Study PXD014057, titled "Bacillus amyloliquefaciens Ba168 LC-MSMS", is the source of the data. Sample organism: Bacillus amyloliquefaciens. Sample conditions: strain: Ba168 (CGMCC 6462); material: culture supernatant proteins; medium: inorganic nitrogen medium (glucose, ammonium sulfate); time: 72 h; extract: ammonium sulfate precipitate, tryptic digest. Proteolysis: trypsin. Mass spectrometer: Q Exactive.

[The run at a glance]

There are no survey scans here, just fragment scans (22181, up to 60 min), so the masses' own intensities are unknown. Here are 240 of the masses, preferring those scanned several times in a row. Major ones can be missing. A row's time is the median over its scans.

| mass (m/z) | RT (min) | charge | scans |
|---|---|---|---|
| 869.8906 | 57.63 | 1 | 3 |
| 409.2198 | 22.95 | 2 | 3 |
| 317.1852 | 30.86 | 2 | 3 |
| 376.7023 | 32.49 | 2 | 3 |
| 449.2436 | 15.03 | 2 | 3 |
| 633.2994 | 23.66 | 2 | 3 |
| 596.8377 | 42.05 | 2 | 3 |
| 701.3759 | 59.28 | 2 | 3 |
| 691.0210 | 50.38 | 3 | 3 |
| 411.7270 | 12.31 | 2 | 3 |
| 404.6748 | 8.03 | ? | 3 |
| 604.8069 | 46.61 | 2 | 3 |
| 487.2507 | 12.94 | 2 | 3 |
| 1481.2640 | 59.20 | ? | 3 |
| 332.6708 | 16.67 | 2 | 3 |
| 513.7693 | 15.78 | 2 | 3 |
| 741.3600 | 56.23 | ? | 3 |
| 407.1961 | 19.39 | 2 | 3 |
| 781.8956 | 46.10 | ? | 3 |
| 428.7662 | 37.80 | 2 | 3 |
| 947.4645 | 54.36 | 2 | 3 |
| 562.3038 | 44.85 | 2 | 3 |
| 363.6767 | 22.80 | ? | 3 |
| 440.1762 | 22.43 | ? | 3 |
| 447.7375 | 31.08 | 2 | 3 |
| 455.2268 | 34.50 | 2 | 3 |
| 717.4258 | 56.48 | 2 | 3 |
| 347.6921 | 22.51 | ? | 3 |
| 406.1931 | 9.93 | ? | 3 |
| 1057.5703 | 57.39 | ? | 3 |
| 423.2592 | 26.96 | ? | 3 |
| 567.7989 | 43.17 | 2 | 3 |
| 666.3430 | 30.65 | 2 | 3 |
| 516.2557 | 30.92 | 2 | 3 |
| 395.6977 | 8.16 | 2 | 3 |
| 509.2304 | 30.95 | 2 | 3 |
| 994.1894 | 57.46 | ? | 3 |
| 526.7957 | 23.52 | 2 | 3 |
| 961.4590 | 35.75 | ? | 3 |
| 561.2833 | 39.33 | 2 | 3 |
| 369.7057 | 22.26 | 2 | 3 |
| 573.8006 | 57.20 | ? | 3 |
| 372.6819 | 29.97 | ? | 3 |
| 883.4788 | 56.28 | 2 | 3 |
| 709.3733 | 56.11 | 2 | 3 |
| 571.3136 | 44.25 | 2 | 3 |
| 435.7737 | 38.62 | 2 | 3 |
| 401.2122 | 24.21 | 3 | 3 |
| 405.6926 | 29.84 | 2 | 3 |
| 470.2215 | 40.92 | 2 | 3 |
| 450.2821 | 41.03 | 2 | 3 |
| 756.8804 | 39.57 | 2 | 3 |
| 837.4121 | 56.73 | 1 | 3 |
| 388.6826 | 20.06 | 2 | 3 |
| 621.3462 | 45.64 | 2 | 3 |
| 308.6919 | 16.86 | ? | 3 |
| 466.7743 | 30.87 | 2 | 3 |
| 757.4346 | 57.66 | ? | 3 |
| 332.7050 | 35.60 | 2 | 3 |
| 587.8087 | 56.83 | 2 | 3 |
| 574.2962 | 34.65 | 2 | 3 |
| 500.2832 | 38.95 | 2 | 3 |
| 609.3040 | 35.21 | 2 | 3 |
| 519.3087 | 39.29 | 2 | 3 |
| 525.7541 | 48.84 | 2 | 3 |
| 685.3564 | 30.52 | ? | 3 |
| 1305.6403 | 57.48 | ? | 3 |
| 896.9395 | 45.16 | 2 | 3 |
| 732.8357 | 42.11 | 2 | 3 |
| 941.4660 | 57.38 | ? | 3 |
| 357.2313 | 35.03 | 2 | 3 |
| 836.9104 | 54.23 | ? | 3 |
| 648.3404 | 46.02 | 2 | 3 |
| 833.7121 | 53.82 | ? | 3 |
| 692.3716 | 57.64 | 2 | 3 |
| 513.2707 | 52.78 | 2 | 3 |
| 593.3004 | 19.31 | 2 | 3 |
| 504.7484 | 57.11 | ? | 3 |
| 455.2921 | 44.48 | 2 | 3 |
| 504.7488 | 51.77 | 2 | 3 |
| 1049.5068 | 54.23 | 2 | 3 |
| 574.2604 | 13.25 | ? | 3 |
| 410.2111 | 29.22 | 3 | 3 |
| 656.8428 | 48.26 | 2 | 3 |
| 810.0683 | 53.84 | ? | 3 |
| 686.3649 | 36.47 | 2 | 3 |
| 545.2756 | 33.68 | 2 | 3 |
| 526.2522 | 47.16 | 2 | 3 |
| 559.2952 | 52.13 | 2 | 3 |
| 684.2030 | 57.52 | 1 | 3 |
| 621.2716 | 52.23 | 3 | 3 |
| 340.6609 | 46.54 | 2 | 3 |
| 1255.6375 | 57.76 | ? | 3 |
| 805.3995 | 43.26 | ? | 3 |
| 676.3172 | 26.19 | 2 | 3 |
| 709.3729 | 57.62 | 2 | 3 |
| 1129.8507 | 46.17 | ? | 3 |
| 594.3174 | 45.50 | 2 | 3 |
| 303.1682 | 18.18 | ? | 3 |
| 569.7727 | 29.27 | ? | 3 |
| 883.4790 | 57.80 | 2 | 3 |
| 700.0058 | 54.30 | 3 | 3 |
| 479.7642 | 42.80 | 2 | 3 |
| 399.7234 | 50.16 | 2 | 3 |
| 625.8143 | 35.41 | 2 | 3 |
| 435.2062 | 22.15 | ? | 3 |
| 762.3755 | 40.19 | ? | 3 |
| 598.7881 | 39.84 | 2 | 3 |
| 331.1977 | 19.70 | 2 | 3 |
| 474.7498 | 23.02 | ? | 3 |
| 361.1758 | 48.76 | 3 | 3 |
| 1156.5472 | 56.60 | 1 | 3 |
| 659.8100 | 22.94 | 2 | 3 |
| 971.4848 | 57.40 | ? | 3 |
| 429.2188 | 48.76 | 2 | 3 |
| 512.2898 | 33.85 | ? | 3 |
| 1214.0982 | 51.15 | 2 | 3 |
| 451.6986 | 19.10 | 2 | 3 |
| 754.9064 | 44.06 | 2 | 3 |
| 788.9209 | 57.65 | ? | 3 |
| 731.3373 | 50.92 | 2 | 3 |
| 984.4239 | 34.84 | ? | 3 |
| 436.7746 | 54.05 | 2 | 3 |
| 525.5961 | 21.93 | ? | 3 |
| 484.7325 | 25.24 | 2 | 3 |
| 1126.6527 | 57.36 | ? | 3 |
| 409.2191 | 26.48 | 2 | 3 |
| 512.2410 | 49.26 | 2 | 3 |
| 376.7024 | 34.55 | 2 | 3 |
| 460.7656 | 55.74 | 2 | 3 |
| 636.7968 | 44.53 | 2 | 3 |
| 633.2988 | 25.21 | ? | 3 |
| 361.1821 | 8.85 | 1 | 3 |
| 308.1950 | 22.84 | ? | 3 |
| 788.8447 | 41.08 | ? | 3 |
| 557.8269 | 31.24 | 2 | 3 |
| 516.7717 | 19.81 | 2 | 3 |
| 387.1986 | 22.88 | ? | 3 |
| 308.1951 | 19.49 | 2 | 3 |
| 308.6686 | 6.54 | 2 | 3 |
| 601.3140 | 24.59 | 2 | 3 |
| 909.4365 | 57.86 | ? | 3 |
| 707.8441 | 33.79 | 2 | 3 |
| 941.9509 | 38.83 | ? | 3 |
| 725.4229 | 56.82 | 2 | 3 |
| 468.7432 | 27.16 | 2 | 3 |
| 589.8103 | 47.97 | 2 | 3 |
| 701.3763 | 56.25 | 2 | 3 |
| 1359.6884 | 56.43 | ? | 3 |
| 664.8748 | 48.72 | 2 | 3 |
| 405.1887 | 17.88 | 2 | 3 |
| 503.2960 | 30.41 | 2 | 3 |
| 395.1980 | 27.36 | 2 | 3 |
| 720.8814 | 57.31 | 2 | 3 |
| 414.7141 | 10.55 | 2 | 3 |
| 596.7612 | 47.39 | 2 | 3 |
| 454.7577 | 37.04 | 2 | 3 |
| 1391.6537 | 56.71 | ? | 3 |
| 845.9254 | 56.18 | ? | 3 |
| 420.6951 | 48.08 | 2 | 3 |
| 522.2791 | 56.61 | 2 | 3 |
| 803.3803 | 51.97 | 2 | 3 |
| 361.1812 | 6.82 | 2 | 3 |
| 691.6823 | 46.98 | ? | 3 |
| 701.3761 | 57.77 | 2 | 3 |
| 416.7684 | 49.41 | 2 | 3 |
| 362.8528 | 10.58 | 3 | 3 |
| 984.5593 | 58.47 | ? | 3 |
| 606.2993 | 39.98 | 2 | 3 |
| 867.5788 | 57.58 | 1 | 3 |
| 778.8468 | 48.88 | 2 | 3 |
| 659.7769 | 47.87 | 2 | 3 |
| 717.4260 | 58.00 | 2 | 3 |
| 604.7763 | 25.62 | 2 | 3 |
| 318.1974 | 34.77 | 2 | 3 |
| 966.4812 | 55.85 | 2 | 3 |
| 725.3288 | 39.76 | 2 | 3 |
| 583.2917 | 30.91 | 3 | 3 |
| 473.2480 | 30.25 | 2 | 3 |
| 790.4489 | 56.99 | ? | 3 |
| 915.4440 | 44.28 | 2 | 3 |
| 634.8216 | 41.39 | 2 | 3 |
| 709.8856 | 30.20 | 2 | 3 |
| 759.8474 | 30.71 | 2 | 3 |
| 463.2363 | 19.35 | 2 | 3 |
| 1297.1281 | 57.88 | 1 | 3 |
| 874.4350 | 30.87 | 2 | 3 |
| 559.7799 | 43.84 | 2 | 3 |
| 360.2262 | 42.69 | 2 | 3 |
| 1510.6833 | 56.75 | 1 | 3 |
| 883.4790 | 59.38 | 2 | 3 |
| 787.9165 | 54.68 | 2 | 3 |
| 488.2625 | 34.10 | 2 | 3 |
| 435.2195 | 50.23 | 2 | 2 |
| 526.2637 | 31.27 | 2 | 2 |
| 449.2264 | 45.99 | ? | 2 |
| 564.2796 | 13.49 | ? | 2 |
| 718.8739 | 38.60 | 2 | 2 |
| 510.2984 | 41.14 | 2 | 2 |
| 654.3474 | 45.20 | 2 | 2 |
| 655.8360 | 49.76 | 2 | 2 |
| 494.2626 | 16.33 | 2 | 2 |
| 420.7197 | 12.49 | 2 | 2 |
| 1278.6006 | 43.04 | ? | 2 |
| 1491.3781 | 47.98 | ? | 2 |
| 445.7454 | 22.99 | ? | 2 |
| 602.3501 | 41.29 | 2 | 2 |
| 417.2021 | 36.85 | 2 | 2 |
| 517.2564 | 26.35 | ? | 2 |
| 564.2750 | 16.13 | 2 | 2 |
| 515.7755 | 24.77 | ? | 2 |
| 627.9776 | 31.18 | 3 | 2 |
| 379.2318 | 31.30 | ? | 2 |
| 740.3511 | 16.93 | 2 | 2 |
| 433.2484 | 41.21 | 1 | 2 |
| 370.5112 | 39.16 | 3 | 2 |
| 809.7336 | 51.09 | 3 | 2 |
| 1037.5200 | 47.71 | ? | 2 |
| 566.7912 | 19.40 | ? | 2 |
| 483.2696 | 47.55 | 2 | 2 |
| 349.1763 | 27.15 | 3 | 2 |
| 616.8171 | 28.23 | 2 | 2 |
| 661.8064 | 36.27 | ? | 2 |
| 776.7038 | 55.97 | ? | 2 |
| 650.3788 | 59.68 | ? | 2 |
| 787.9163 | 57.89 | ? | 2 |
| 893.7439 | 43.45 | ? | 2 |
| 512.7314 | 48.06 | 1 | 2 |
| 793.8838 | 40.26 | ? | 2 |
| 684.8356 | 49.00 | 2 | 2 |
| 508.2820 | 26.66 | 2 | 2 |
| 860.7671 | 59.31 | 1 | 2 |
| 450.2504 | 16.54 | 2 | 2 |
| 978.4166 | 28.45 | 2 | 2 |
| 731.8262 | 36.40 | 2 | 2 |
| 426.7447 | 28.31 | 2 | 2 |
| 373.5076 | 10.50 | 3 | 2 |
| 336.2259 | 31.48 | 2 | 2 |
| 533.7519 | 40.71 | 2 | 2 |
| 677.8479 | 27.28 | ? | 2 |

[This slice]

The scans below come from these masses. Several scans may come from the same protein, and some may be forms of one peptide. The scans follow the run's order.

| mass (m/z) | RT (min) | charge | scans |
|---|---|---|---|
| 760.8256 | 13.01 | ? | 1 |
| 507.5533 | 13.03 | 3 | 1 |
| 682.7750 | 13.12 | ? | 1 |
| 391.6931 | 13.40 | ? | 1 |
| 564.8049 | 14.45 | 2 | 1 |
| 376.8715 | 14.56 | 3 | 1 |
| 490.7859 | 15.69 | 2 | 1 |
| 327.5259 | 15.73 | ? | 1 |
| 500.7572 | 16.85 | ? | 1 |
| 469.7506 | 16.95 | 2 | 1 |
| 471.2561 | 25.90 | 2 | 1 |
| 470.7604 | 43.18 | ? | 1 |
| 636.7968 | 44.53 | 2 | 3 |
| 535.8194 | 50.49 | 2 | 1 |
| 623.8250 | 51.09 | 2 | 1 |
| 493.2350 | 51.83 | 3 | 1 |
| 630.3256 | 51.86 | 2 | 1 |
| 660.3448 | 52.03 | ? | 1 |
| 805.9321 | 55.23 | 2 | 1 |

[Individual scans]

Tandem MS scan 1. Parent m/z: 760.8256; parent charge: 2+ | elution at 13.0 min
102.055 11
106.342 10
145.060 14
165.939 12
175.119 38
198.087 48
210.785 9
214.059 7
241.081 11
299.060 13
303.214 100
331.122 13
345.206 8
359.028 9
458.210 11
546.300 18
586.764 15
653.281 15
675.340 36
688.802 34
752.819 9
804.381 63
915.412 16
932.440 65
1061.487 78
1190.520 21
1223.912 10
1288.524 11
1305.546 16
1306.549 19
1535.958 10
Proposed peptide: GSADEEQEEQDKR
Match confidence: 0.99
Protein: PIN/TRAM domain-containing protein (PV946_20025, A0A9Q3LKN7)
Ion assignments: y1 (175.119) | y2 (303.214) | y4 (546.300) | y5 (675.340) | y6 (804.381) | y7 (932.440) | y8 (1061.487) | y9 (1190.520) | y10 (1305.546) | y10++ (653.281) | y11++ (688.802) | b2 (145.060) | b4 (331.122) | y7-NH3 (915.412) | y7-NH3++ (458.210) | y9-H2O++ (586.764) | y10-NH3 (1288.524) | b3-H2O (198.087) | Imm-E (102.055) | y10 isotope (1306.549)

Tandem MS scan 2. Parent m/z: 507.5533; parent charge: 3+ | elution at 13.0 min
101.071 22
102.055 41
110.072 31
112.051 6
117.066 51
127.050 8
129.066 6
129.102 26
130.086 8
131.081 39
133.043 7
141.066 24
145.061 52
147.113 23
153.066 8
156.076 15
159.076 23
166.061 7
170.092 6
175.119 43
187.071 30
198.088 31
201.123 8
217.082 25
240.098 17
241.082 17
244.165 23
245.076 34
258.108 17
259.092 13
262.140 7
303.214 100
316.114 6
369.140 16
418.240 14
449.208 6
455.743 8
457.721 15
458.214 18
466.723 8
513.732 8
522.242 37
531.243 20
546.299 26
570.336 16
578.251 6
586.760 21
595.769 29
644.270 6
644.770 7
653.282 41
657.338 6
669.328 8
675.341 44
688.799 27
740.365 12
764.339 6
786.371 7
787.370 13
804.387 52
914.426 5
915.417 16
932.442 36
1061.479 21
The same neutral mass as scan 1, at another charge and at about the same time. The peaks in common include that scan's y2, y4, y5, y6, y7, y8, y10++ and y11++.
Proposed peptide: GSADEEQEEQDKR
Match confidence: 0.99
Protein: PIN/TRAM domain-containing protein (PV946_20025, A0A9Q3LKN7)
Ion assignments: y1 (175.119) | y2 (303.214) | y3 (418.240) | y4 (546.299) | y5 (675.341) | y6 (804.387) | y7 (932.442) | y7++ (466.723) | y8 (1061.479) | y8++ (531.243) | y9++ (595.769) | y10++ (653.282) | y11++ (688.799) | b2 (145.061) | y5-H2O (657.338) | y6-H2O (786.371) | y7-H2O (914.426) | y7-NH3 (915.417) | y7-H2O++ (457.721) | y7-NH3++ (458.214) | y8-H2O++ (522.242) | y9-H2O++ (586.760) | y10-H2O++ (644.270) | y10-NH3++ (644.770) | b2-H2O (127.050) | b3-H2O (198.088) | a2 (117.066) | SA-CO internal (131.081) | SA-H2O internal (141.066) | SA internal (159.076) | AD internal (187.071) | DE-CO internal (217.082) | EQ-H2O internal (240.098) | EE-H2O internal (241.082) | DE internal (245.076) | EQ internal (258.108) | EE internal (259.092) | ADE internal (316.114) | Imm-Q (101.071) | Imm-E (102.055)

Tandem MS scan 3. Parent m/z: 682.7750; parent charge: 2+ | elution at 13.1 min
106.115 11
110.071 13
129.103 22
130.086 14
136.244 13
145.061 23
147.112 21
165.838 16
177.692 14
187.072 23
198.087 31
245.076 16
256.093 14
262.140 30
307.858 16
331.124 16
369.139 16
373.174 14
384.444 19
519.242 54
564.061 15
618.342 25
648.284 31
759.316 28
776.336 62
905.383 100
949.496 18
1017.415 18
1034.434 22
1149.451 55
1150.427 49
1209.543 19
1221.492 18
Against scan 1, this peptide measures about 156.10 Da lighter. Recurring here: that scan's b2 and b4. Shifted by that mass: that scan's y2 to 147.112 (y1 here), y5 to 519.242 (y4 here), y6 to 648.284 (y5 here), y7 to 776.336 (y6 here), y8 to 905.383 (y7 here).
Proposed peptide: GSADEEQEEQDK
Match confidence: 0.99
Protein: PIN/TRAM domain-containing protein (PV946_20025, A0A9Q3LKN7)
Ion assignments: y1 (147.112) | y2 (262.140) | y4 (519.242) | y5 (648.284) | y6 (776.336) | y7 (905.383) | y8 (1034.434) | y9 (1149.451) | b2 (145.061) | b4 (331.124) | y1-H2O (129.103) | y1-NH3 (130.086) | y3-NH3 (373.174) | y6-NH3 (759.316) | y8-NH3 (1017.415) | b3-H2O (198.087) | AD internal (187.072) | DE internal (245.076)

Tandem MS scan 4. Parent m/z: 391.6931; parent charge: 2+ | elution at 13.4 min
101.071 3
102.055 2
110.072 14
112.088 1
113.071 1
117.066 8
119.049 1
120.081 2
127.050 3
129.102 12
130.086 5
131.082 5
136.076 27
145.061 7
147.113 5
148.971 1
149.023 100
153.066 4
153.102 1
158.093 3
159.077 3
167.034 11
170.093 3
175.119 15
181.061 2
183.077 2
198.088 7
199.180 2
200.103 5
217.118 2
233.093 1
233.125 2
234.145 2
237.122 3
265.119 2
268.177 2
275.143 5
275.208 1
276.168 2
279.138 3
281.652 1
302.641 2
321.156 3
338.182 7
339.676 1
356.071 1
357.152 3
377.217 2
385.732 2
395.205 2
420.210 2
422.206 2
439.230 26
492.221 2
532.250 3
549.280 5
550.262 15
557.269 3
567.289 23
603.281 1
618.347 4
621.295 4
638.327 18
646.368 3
Proposed peptide: GSAQTYR
Match confidence: 0.99
Protein: IseA DL-endopeptidase inhibitor family protein (PV946_00025, A0AAP3YBX0)
Ion assignments: y1 (175.119) | y2 (338.182) | y3 (439.230) | y4 (567.289) | y5 (638.327) | b2 (145.061) | y1-NH3 (158.093) | y2-NH3 (321.156) | y3-NH3 (422.206) | y4-H2O (549.280) | y4-NH3 (550.262) | y4-H2O++ (275.143) | y5-NH3 (621.295) | b2-H2O (127.050) | b3-H2O (198.088) | a2 (117.066) | SA-CO internal (131.082) | SA internal (159.077) | AQ internal (200.103) | TY-CO internal (237.122) | TY internal (265.119) | Imm-Q (101.071) | Imm-R-NH3 (112.088) | Imm-Y (136.076)

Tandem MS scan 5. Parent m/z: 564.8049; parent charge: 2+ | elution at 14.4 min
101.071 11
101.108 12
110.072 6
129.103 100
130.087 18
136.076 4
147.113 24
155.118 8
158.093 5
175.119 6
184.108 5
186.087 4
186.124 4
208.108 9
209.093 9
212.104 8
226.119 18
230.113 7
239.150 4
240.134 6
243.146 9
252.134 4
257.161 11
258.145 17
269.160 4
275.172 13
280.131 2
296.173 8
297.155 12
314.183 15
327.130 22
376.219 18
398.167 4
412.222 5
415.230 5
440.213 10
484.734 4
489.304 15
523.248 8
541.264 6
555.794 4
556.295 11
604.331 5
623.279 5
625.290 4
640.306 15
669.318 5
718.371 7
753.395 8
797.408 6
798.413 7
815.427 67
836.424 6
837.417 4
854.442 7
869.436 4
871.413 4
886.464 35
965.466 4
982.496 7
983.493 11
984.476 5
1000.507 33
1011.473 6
Proposed peptide: KNAPNDLTQK
Match confidence: 0.99
Protein: IseA DL-endopeptidase inhibitor family protein (PV946_00025, A0AAP3YBX0)
Ion assignments: y1 (147.113) | y2 (275.172) | y3 (376.219) | y4 (489.304) | y5 (604.331) | y6 (718.371) | y7 (815.427) | y8 (886.464) | y9 (1000.507) | b2 (243.146) | b3 (314.183) | b6 (640.306) | b7 (753.395) | b8 (854.442) | b9 (982.496) | y1-H2O (129.103) | y1-NH3 (130.087) | y2-H2O (257.161) | y2-NH3 (258.145) | y8-NH3 (869.436) | b2-NH3 (226.119) | b3-H2O (296.173) | b3-NH3 (297.155) | b6-NH3 (623.279) | b8-H2O (836.424) | b8-NH3 (837.417) | b9-NH3 (965.466) | a1 (101.108) | precursor-H2O++ (555.794) | precursor-NH3++ (556.295) | NA-CO internal (158.093) | PN-CO internal (184.108) | NA internal (186.087) | PN internal (212.104) | TQ internal (230.113) | PND internal (327.130) | APND internal (398.167) | PNDL internal (440.213) | PNDLT internal (541.264) | PNDLTQ internal (669.318) | Imm-Q (101.071)

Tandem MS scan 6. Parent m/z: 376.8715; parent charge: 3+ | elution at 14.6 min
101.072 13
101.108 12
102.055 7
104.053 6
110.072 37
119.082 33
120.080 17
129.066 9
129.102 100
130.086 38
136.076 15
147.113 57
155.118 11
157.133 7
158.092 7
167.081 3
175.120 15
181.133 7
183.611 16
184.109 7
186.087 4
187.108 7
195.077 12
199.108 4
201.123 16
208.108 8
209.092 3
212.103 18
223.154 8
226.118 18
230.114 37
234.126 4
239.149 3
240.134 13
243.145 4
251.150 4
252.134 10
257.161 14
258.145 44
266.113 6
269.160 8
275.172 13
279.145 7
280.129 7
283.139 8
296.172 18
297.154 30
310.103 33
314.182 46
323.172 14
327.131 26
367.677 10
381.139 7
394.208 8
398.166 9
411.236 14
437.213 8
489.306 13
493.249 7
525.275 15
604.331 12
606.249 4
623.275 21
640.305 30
Same neutral mass as scan 5, at another charge and at about the same time. Recurring here: scan 5's b2, b3, b6, y1, y2, y4 and y5.
Proposed peptide: KNAPNDLTQK
Match confidence: 0.99
Protein: IseA DL-endopeptidase inhibitor family protein (PV946_00025, A0AAP3YBX0)
Ion assignments: y1 (147.113) | y2 (275.172) | y4 (489.306) | y5 (604.331) | b2 (243.145) | b3 (314.182) | b4 (411.236) | b5 (525.275) | b6 (640.305) | y1-H2O (129.102) | y1-NH3 (130.086) | y2-H2O (257.161) | y2-NH3 (258.145) | b2-NH3 (226.118) | b3-H2O (296.172) | b3-NH3 (297.154) | b4-NH3 (394.208) | b6-NH3 (623.275) | a1 (101.108) | NAP internal (283.139) | PND internal (327.131) | APND internal (398.166) | Imm-Q (101.072)

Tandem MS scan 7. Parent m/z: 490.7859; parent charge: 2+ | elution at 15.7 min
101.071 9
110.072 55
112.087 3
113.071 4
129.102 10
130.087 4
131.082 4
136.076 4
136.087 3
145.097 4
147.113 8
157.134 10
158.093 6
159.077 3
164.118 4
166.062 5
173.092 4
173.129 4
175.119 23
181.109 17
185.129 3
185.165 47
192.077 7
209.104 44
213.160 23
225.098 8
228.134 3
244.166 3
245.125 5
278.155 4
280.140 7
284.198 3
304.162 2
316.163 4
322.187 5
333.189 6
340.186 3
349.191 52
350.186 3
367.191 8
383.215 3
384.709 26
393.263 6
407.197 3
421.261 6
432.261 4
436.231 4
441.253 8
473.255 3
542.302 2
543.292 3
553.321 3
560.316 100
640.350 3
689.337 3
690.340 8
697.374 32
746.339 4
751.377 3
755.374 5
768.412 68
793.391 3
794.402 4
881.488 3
Proposed peptide: VIAHAGVASR
Match confidence: 0.99
Protein: Pseudouridine synthase (PV946_01530, A0A9Q3LHD0)
Ion assignments: y1 (175.119) | y3 (333.189) | y4 (432.261) | y6 (560.316) | y7 (697.374) | y7++ (349.191) | y8 (768.412) | y8++ (384.709) | y9 (881.488) | y9++ (441.253) | b2 (213.160) | b3 (284.198) | b4 (421.261) | y1-NH3 (158.093) | y2-NH3 (245.125) | y3-NH3 (316.163) | y6-H2O (542.302) | y6-NH3 (543.292) | y7-H2O++ (340.186) | a2 (185.165) | a4 (393.263) | AS-CO internal (131.082) | IA-CO internal (157.134) | AS internal (159.077) | AH-CO internal (181.109) | IA internal (185.129) | AH internal (209.104) | AGV internal (228.134) | AHA internal (280.140) | IAH internal (322.187) | Imm-H (110.072) | Imm-R-NH3 (112.087)

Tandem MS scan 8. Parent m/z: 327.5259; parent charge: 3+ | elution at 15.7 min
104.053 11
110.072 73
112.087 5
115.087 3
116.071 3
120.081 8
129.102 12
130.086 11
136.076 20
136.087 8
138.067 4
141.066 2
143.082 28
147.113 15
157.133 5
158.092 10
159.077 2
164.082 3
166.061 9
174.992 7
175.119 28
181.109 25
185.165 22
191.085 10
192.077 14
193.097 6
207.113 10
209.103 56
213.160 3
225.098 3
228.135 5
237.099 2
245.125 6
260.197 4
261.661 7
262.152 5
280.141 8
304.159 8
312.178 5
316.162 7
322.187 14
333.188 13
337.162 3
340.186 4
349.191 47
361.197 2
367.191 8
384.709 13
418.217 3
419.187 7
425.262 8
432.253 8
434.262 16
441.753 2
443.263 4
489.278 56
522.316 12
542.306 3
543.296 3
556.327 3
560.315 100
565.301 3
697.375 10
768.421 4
Same neutral mass as scan 7, in a different charge state and at about the same time. Recurring here: scan 7's b2, y1, y3, y4, y6, y7, y7++ and y8++.
Proposed peptide: VIAHAGVASR
Match confidence: 0.99
Protein: Pseudouridine synthase (PV946_01530, A0A9Q3LHD0)
Ion assignments: y1 (175.119) | y2 (262.152) | y3 (333.188) | y4 (432.253) | y5 (489.278) | y6 (560.315) | y7 (697.375) | y7++ (349.191) | y8++ (384.709) | b2 (213.160) | y1-NH3 (158.092) | y2-NH3 (245.125) | y3-NH3 (316.162) | y6-H2O (542.306) | y7-H2O++ (340.186) | a2 (185.165) | AS-H2O internal (141.066) | AS internal (159.077) | AH-CO internal (181.109) | AH internal (209.103) | AGV internal (228.135) | AHA internal (280.141) | IAH internal (322.187) | AHAG internal (337.162) | Imm-H (110.072) | Imm-R-NH3 (112.087)

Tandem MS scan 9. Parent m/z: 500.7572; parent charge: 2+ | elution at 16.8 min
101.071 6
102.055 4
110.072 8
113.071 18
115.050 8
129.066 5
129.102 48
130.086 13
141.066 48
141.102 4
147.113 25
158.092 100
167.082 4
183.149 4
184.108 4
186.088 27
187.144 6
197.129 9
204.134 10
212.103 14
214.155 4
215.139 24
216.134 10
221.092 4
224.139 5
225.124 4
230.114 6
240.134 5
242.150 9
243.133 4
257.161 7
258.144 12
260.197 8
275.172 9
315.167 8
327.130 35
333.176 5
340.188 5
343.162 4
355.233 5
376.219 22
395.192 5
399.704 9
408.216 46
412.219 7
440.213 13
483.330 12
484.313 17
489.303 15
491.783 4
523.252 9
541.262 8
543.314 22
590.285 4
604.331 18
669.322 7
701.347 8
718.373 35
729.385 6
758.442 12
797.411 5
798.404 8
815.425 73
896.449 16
Against scan 6, the neutral mass is about 128.09 Da lighter. The peaks in common include scan 6's y1, y2, y4 and y5. Shifted by that mass: that scan's b3 to 186.088 (b2 here).
Proposed peptide: NAPNDLTQK
Match confidence: 0.99
Protein: IseA DL-endopeptidase inhibitor family protein (PV946_00025, A0AAP3YBX0)
Ion assignments: y1 (147.113) | y2 (275.172) | y3 (376.219) | y4 (489.303) | y5 (604.331) | y6 (718.373) | y7 (815.425) | y7++ (408.216) | b2 (186.088) | y1-H2O (129.102) | y1-NH3 (130.086) | y2-H2O (257.161) | y2-NH3 (258.144) | y6-NH3 (701.347) | y7-H2O (797.411) | y7-NH3 (798.404) | y7-NH3++ (399.704) | a2 (158.092) | PN-CO internal (184.108) | LT-CO internal (187.144) | LT-H2O internal (197.129) | PN internal (212.103) | LT internal (215.139) | TQ internal (230.114) | PND internal (327.130) | NDL internal (343.162) | PNDL internal (440.213) | PNDLT internal (541.262) | PNDLTQ internal (669.322) | Imm-Q (101.071)

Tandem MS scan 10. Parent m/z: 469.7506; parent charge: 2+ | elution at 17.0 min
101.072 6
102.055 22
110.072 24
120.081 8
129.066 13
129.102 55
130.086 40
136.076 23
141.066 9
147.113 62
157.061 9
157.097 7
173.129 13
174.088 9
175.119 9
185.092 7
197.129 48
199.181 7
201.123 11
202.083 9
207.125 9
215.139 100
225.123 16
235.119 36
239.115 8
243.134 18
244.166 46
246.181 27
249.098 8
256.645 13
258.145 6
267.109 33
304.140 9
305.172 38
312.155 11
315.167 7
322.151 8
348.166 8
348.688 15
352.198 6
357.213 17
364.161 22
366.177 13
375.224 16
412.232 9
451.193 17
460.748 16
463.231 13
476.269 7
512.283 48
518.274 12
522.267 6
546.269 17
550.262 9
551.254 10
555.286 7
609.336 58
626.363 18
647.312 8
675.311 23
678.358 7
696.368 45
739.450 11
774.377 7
Proposed peptide: ELSPHEVK
Match confidence: 0.99
Protein: Pseudouridine synthase (PV946_01530, A0A9Q3LHD0)
Ion assignments: y1 (147.113) | y2 (246.181) | y3 (375.224) | y4 (512.283) | y4++ (256.645) | y5 (609.336) | y5++ (305.172) | y6 (696.368) | y6++ (348.688) | b2 (243.134) | y1-H2O (129.102) | y1-NH3 (130.086) | y3-H2O (357.213) | y6-H2O (678.358) | b2-H2O (225.123) | b3-H2O (312.155) | b5-H2O (546.269) | b6-H2O (675.311) | b7-H2O (774.377) | a1 (102.055) | a2 (215.139) | precursor-H2O++ (460.748) | SP-CO internal (157.097) | LS-CO internal (173.129) | SP internal (185.092) | LS internal (201.123) | PH-CO internal (207.125) | PH internal (235.119) | HE-CO internal (239.115) | HE-H2O internal (249.098) | HE internal (267.109) | SPH-H2O internal (304.140) | SPH internal (322.151) | HEV-H2O internal (348.166) | PHE internal (364.161) | HEV internal (366.177) | SPHE internal (451.193) | PHEV internal (463.231) | Imm-H (110.072)

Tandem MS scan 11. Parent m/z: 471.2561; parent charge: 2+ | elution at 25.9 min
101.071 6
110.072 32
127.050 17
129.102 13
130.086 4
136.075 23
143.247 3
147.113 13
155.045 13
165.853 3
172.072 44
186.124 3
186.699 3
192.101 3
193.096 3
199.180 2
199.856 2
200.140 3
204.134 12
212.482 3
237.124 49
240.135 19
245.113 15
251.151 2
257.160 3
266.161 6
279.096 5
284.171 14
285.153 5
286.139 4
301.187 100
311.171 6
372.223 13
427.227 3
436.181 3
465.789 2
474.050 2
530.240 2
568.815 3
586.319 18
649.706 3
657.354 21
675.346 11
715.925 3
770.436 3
Proposed peptide: GNLADVAPGK
Match confidence: 0.99
Protein: Ribonuclease (P00648)
Ion assignments: y1 (147.113) | y2 (204.134) | y3 (301.187) | y4 (372.223) | y6 (586.319) | y7 (657.354) | y8 (770.436) | b2 (172.072) | b3 (285.153) | y1-H2O (129.102) | y1-NH3 (130.086) | y2-H2O (186.124) | b2-NH3 (155.045) | a3 (257.160) | ADV internal (286.139)

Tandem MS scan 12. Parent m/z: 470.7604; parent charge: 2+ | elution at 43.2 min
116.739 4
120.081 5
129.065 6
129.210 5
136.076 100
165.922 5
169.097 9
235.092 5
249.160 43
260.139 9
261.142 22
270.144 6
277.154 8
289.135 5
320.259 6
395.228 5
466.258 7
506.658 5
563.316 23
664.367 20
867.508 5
Proposed peptide: YLTPAFTK
Match confidence: 0.99
Protein: IseA DL-endopeptidase inhibitor family protein (PV946_00025, A0AAP3YBX0)
Ion assignments: y3 (395.228) | y4 (466.258) | y5 (563.316) | y6 (664.367) | b2 (277.154) | a2 (249.160) | PA internal (169.097) | TPA internal (270.144) | Imm-F (120.081) | Imm-Y (136.076)

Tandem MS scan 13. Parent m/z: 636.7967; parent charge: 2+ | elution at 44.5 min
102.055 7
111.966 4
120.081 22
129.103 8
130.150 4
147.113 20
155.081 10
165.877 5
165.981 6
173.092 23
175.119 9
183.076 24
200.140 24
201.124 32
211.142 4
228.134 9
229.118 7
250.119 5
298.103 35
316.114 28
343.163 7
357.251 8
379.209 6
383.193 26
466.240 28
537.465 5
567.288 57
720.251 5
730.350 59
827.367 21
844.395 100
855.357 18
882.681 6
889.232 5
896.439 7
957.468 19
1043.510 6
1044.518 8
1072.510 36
Proposed peptide: EADINYTSGFR
Match confidence: 0.99
Protein: Ribonuclease (P00648)
Ion assignments: y1 (175.119) | y3 (379.209) | y4 (466.240) | y5 (567.288) | y6 (730.350) | y7 (844.395) | y9 (1072.510) | b3 (316.114) | y7-NH3 (827.367) | b2-H2O (183.076) | b3-H2O (298.103) | a1 (102.055) | a2 (173.092) | IN-CO internal (200.140) | DI-CO internal (201.124) | IN internal (228.134) | DI internal (229.118) | DIN internal (343.163) | Imm-F (120.081)

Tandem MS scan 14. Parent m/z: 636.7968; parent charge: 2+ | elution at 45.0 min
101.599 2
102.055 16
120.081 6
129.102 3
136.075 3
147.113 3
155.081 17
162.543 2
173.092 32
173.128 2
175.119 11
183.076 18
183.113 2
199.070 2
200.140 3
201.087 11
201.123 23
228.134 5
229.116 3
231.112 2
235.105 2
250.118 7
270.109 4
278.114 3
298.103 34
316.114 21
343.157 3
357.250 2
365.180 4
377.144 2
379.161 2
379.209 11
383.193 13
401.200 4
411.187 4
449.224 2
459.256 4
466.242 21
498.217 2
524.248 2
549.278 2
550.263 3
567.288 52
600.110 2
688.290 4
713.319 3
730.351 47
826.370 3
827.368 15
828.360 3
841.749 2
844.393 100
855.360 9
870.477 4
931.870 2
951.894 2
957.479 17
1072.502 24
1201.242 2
The same precursor as scan 13. Shared peaks include that scan's b3, y1, y3, y4, y5, y6, y7 and y9.
Proposed peptide: EADINYTSGFR
Match confidence: 0.99
Protein: Ribonuclease (P00648)
Ion assignments: y1 (175.119) | y3 (379.209) | y4 (466.242) | y5 (567.288) | y6 (730.351) | y7 (844.393) | y8 (957.479) | y9 (1072.502) | b2 (201.087) | b3 (316.114) | y5-H2O (549.278) | y5-NH3 (550.263) | y6-NH3 (713.319) | y7-NH3 (827.368) | b2-H2O (183.076) | b3-H2O (298.103) | b4-H2O (411.187) | b6-H2O (688.290) | a1 (102.055) | a2 (173.092) | IN-CO internal (200.140) | DI-CO internal (201.123) | IN internal (228.134) | DI internal (229.116) | NY-CO internal (250.118) | NY internal (278.114) | NYT internal (379.161) | Imm-F (120.081) | Imm-Y (136.075)

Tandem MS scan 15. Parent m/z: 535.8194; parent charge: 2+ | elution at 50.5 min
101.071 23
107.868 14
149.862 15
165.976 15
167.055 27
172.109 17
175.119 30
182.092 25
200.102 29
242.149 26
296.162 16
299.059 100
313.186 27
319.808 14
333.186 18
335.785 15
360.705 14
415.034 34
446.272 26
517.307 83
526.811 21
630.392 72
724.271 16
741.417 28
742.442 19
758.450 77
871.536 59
Proposed peptide: QALQLALSAR
Match confidence: 0.99
Protein: IseA DL-endopeptidase inhibitor family protein (PV946_00025, A0AAP3YBX0)
Ion assignments: y1 (175.119) | y3 (333.186) | y4 (446.272) | y5 (517.307) | y6 (630.392) | y7 (758.450) | y8 (871.536) | b2 (200.102) | b3 (313.186) | y7-NH3 (741.417) | b2-H2O (182.092) | b3-NH3 (296.162) | a1 (101.071) | a2 (172.109) | precursor-H2O++ (526.811) | LQ internal (242.149)

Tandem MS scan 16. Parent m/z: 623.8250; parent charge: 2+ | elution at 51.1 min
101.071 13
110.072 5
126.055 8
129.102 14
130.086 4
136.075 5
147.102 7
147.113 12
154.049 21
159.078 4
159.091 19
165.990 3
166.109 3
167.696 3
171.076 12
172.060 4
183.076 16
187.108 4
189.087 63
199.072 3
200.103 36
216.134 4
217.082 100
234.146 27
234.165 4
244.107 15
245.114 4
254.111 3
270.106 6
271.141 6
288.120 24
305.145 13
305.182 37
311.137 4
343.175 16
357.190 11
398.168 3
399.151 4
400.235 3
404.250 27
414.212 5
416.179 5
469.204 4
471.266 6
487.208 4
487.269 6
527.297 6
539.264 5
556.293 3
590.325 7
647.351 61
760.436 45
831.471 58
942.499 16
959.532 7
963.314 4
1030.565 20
Proposed peptide: SEAQALGWVASK
Match confidence: 0.99
Protein: Ribonuclease (P00648)
Ion assignments: y1 (147.113) | y2 (234.146) | y3 (305.182) | y4 (404.250) | y5 (590.325) | y6 (647.351) | y7 (760.436) | y8 (831.471) | y9 (959.532) | y10 (1030.565) | b2 (217.082) | b3 (288.120) | b4 (416.179) | b5 (487.208) | y1-H2O (129.102) | y1-NH3 (130.086) | y2-H2O (216.134) | y9-NH3 (942.499) | y9-H2O++ (471.266) | b2-H2O (199.072) | b3-H2O (270.106) | b4-H2O (398.168) | b4-NH3 (399.151) | b5-H2O (469.204) | a2 (189.087) | AS internal (159.078) | AQ internal (200.103) | GW internal (244.107) | AQA internal (271.141) | GWV internal (343.175) | LGW internal (357.190) | GWVA internal (414.212) | Imm-Q (101.071) | Imm-W (159.091)

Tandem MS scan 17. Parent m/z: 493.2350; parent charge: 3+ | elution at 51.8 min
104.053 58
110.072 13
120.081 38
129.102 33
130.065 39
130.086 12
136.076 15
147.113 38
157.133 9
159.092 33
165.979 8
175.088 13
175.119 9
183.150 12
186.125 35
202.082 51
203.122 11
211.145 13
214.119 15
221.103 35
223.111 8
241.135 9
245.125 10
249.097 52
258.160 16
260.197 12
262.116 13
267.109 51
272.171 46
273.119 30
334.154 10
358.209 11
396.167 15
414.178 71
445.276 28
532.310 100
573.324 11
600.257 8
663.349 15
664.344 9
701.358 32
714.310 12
Proposed peptide: EHFWNTMSGGALK
Match confidence: 0.99
Protein: a variant or close relative of IseA DL-endopeptidase inhibitor family protein (PV946_00025, A0AAP3YBX0)
Ion assignments: y1 (147.113) | y2 (260.197) | y5 (445.276) | y6 (532.310) | y7 (663.349) | b2 (267.109) | b3 (414.178) | b4 (600.257) | y1-H2O (129.102) | y1-NH3 (130.086) | b2-H2O (249.097) | b3-H2O (396.167) | SGG internal (202.082) | SGGA internal (273.119) | FW internal (334.154) | Imm-M (104.053) | Imm-H (110.072) | Imm-F (120.081) | Imm-W (159.092)

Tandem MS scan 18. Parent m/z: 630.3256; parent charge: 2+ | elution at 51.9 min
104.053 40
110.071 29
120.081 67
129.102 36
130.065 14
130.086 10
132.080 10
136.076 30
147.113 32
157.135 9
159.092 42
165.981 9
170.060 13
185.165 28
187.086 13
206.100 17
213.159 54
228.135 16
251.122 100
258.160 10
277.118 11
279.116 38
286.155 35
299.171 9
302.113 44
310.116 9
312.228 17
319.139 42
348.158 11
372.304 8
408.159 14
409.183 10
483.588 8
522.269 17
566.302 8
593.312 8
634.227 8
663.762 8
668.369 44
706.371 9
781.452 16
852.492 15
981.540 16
Proposed peptide: MFEAIGHDVLK
Match confidence: 0.90
Protein: Pseudouridine synthase (PV946_01530, A0A9Q3LHD0)
Ion assignments: y1 (147.113) | y6 (668.369) | y7 (781.452) | y8 (852.492) | y9 (981.540) | b2 (279.116) | b3 (408.159) | y1-H2O (129.102) | y1-NH3 (130.086) | a2 (251.122) | VL-CO internal (185.165) | VL internal (213.159) | FE internal (277.118) | GHD internal (310.116) | FEA internal (348.158) | GHDV internal (409.183) | Imm-M (104.053) | Imm-H (110.071) | Imm-F (120.081)

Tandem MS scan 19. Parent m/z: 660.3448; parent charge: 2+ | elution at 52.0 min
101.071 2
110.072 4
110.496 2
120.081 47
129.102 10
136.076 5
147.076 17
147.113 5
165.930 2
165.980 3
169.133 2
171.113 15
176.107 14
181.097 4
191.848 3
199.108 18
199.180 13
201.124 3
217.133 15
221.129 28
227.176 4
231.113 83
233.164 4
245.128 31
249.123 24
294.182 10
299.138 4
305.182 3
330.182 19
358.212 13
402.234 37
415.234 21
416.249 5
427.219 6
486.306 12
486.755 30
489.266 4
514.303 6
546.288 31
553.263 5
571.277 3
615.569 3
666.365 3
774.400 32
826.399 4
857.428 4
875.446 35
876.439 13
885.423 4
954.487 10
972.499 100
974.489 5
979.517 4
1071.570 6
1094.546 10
Proposed peptide: FTVPTLDGSPSAK
Match confidence: 0.99
Protein: IseA DL-endopeptidase inhibitor family protein (PV946_00025, A0AAP3YBX0)
Ion assignments: y1 (147.113) | y3 (305.182) | y4 (402.234) | y5 (489.266) | y9 (875.446) | y10 (972.499) | y10++ (486.755) | y11 (1071.570) | b2 (249.123) | b5 (546.288) | b7 (774.400) | y1-H2O (129.102) | y2-NH3 (201.124) | y9-H2O (857.428) | y10-H2O (954.487) | b2-H2O (231.113) | b3-H2O (330.182) | a2 (221.129) | PT-CO internal (171.113) | PT-H2O internal (181.097) | PT internal (199.108) | PTLD internal (427.219) | Imm-F (120.081)

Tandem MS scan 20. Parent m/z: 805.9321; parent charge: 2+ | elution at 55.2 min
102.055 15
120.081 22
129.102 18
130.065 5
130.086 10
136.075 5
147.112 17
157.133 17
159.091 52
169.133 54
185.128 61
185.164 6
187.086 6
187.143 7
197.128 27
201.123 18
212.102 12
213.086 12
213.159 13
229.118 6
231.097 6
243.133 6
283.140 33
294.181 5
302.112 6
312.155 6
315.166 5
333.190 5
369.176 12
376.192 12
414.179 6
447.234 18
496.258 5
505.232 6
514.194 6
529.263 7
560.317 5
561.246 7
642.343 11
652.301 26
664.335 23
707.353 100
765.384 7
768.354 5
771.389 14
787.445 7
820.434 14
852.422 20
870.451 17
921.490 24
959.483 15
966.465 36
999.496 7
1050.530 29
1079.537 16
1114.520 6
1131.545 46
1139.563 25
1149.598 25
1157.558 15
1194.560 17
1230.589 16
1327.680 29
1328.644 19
Proposed peptide: LAVPVGDGDNLLNWK
Match confidence: 0.99
Protein: IseA DL-endopeptidase inhibitor family protein (PV946_00025, A0AAP3YBX0)
Ion assignments: y1 (147.112) | y2 (333.190) | y3 (447.234) | y4 (560.317) | y6 (787.445) | y8 (959.483) | y10 (1131.545) | y11 (1230.589) | y12 (1327.680) | y12++ (664.335) | b2 (185.128) | y1-H2O (129.102) | y1-NH3 (130.086) | y10-NH3 (1114.520) | a2 (157.133) | PVGD internal (369.176) | Imm-W (159.091)

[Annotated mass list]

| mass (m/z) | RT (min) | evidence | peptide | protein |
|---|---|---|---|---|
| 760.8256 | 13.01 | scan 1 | GSADEEQEEQDKR | PIN/TRAM domain-containing protein (A0A9Q3LKN7) |
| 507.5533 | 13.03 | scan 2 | GSADEEQEEQDKR | PIN/TRAM domain-containing protein (A0A9Q3LKN7) |
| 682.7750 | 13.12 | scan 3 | GSADEEQEEQDK | PIN/TRAM domain-containing protein (A0A9Q3LKN7) |
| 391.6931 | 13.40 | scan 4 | GSAQTYR | IseA DL-endopeptidase inhibitor family protein (A0AAP3YBX0) |
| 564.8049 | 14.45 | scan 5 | KNAPNDLTQK | IseA DL-endopeptidase inhibitor family protein (A0AAP3YBX0) |
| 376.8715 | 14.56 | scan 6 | KNAPNDLTQK | IseA DL-endopeptidase inhibitor family protein (A0AAP3YBX0) |
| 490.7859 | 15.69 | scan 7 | VIAHAGVASR | Pseudouridine synthase (A0A9Q3LHD0) |
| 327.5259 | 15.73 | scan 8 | VIAHAGVASR | Pseudouridine synthase (A0A9Q3LHD0) |
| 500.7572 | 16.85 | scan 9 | NAPNDLTQK | IseA DL-endopeptidase inhibitor family protein (A0AAP3YBX0) |
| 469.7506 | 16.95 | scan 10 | ELSPHEVK | Pseudouridine synthase (A0A9Q3LHD0) |
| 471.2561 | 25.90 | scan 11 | GNLADVAPGK | Ribonuclease (P00648) |
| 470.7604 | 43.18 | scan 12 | YLTPAFTK | IseA DL-endopeptidase inhibitor family protein (A0AAP3YBX0) |
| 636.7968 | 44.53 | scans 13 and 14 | EADINYTSGFR | Ribonuclease (P00648) |
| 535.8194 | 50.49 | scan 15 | QALQLALSAR | IseA DL-endopeptidase inhibitor family protein (A0AAP3YBX0) |
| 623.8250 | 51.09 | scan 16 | SEAQALGWVASK | Ribonuclease (P00648) |
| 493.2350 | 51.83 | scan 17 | EHFWNTMSGGALK | a variant or close relative of IseA DL-endopeptidase inhibitor family protein (A0AAP3YBX0) |
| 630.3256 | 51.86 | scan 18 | MFEAIGHDVLK | Pseudouridine synthase (A0A9Q3LHD0) |
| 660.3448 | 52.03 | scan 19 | FTVPTLDGSPSAK | IseA DL-endopeptidase inhibitor family protein (A0AAP3YBX0) |
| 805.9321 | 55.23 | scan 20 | LAVPVGDGDNLLNWK | IseA DL-endopeptidase inhibitor family protein (A0AAP3YBX0) |

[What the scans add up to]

- Scans 1, 2 and 3: 2 peptides of PIN/TRAM domain-containing protein (PV946_20025, A0A9Q3LKN7). These scans cover residues 154-166 of its 366 residues.
- Scans 4, 5, 6, 9, 12, 15, 17, 19 and 20: 8 peptides of IseA DL-endopeptidase inhibitor family protein (PV946_00025, A0AAP3YBX0) or of its close relatives.
- Scans 7, 8, 10 and 18: 3 peptides of Pseudouridine synthase (PV946_01530, A0A9Q3LHD0). These scans cover residues 7-16, 193-203 and 224-231 of its 244 residues.
- Scans 11, 13, 14 and 16: 3 peptides of Ribonuclease (P00648). These scans cover residues 75-96 and 120-130 of its 157 residues.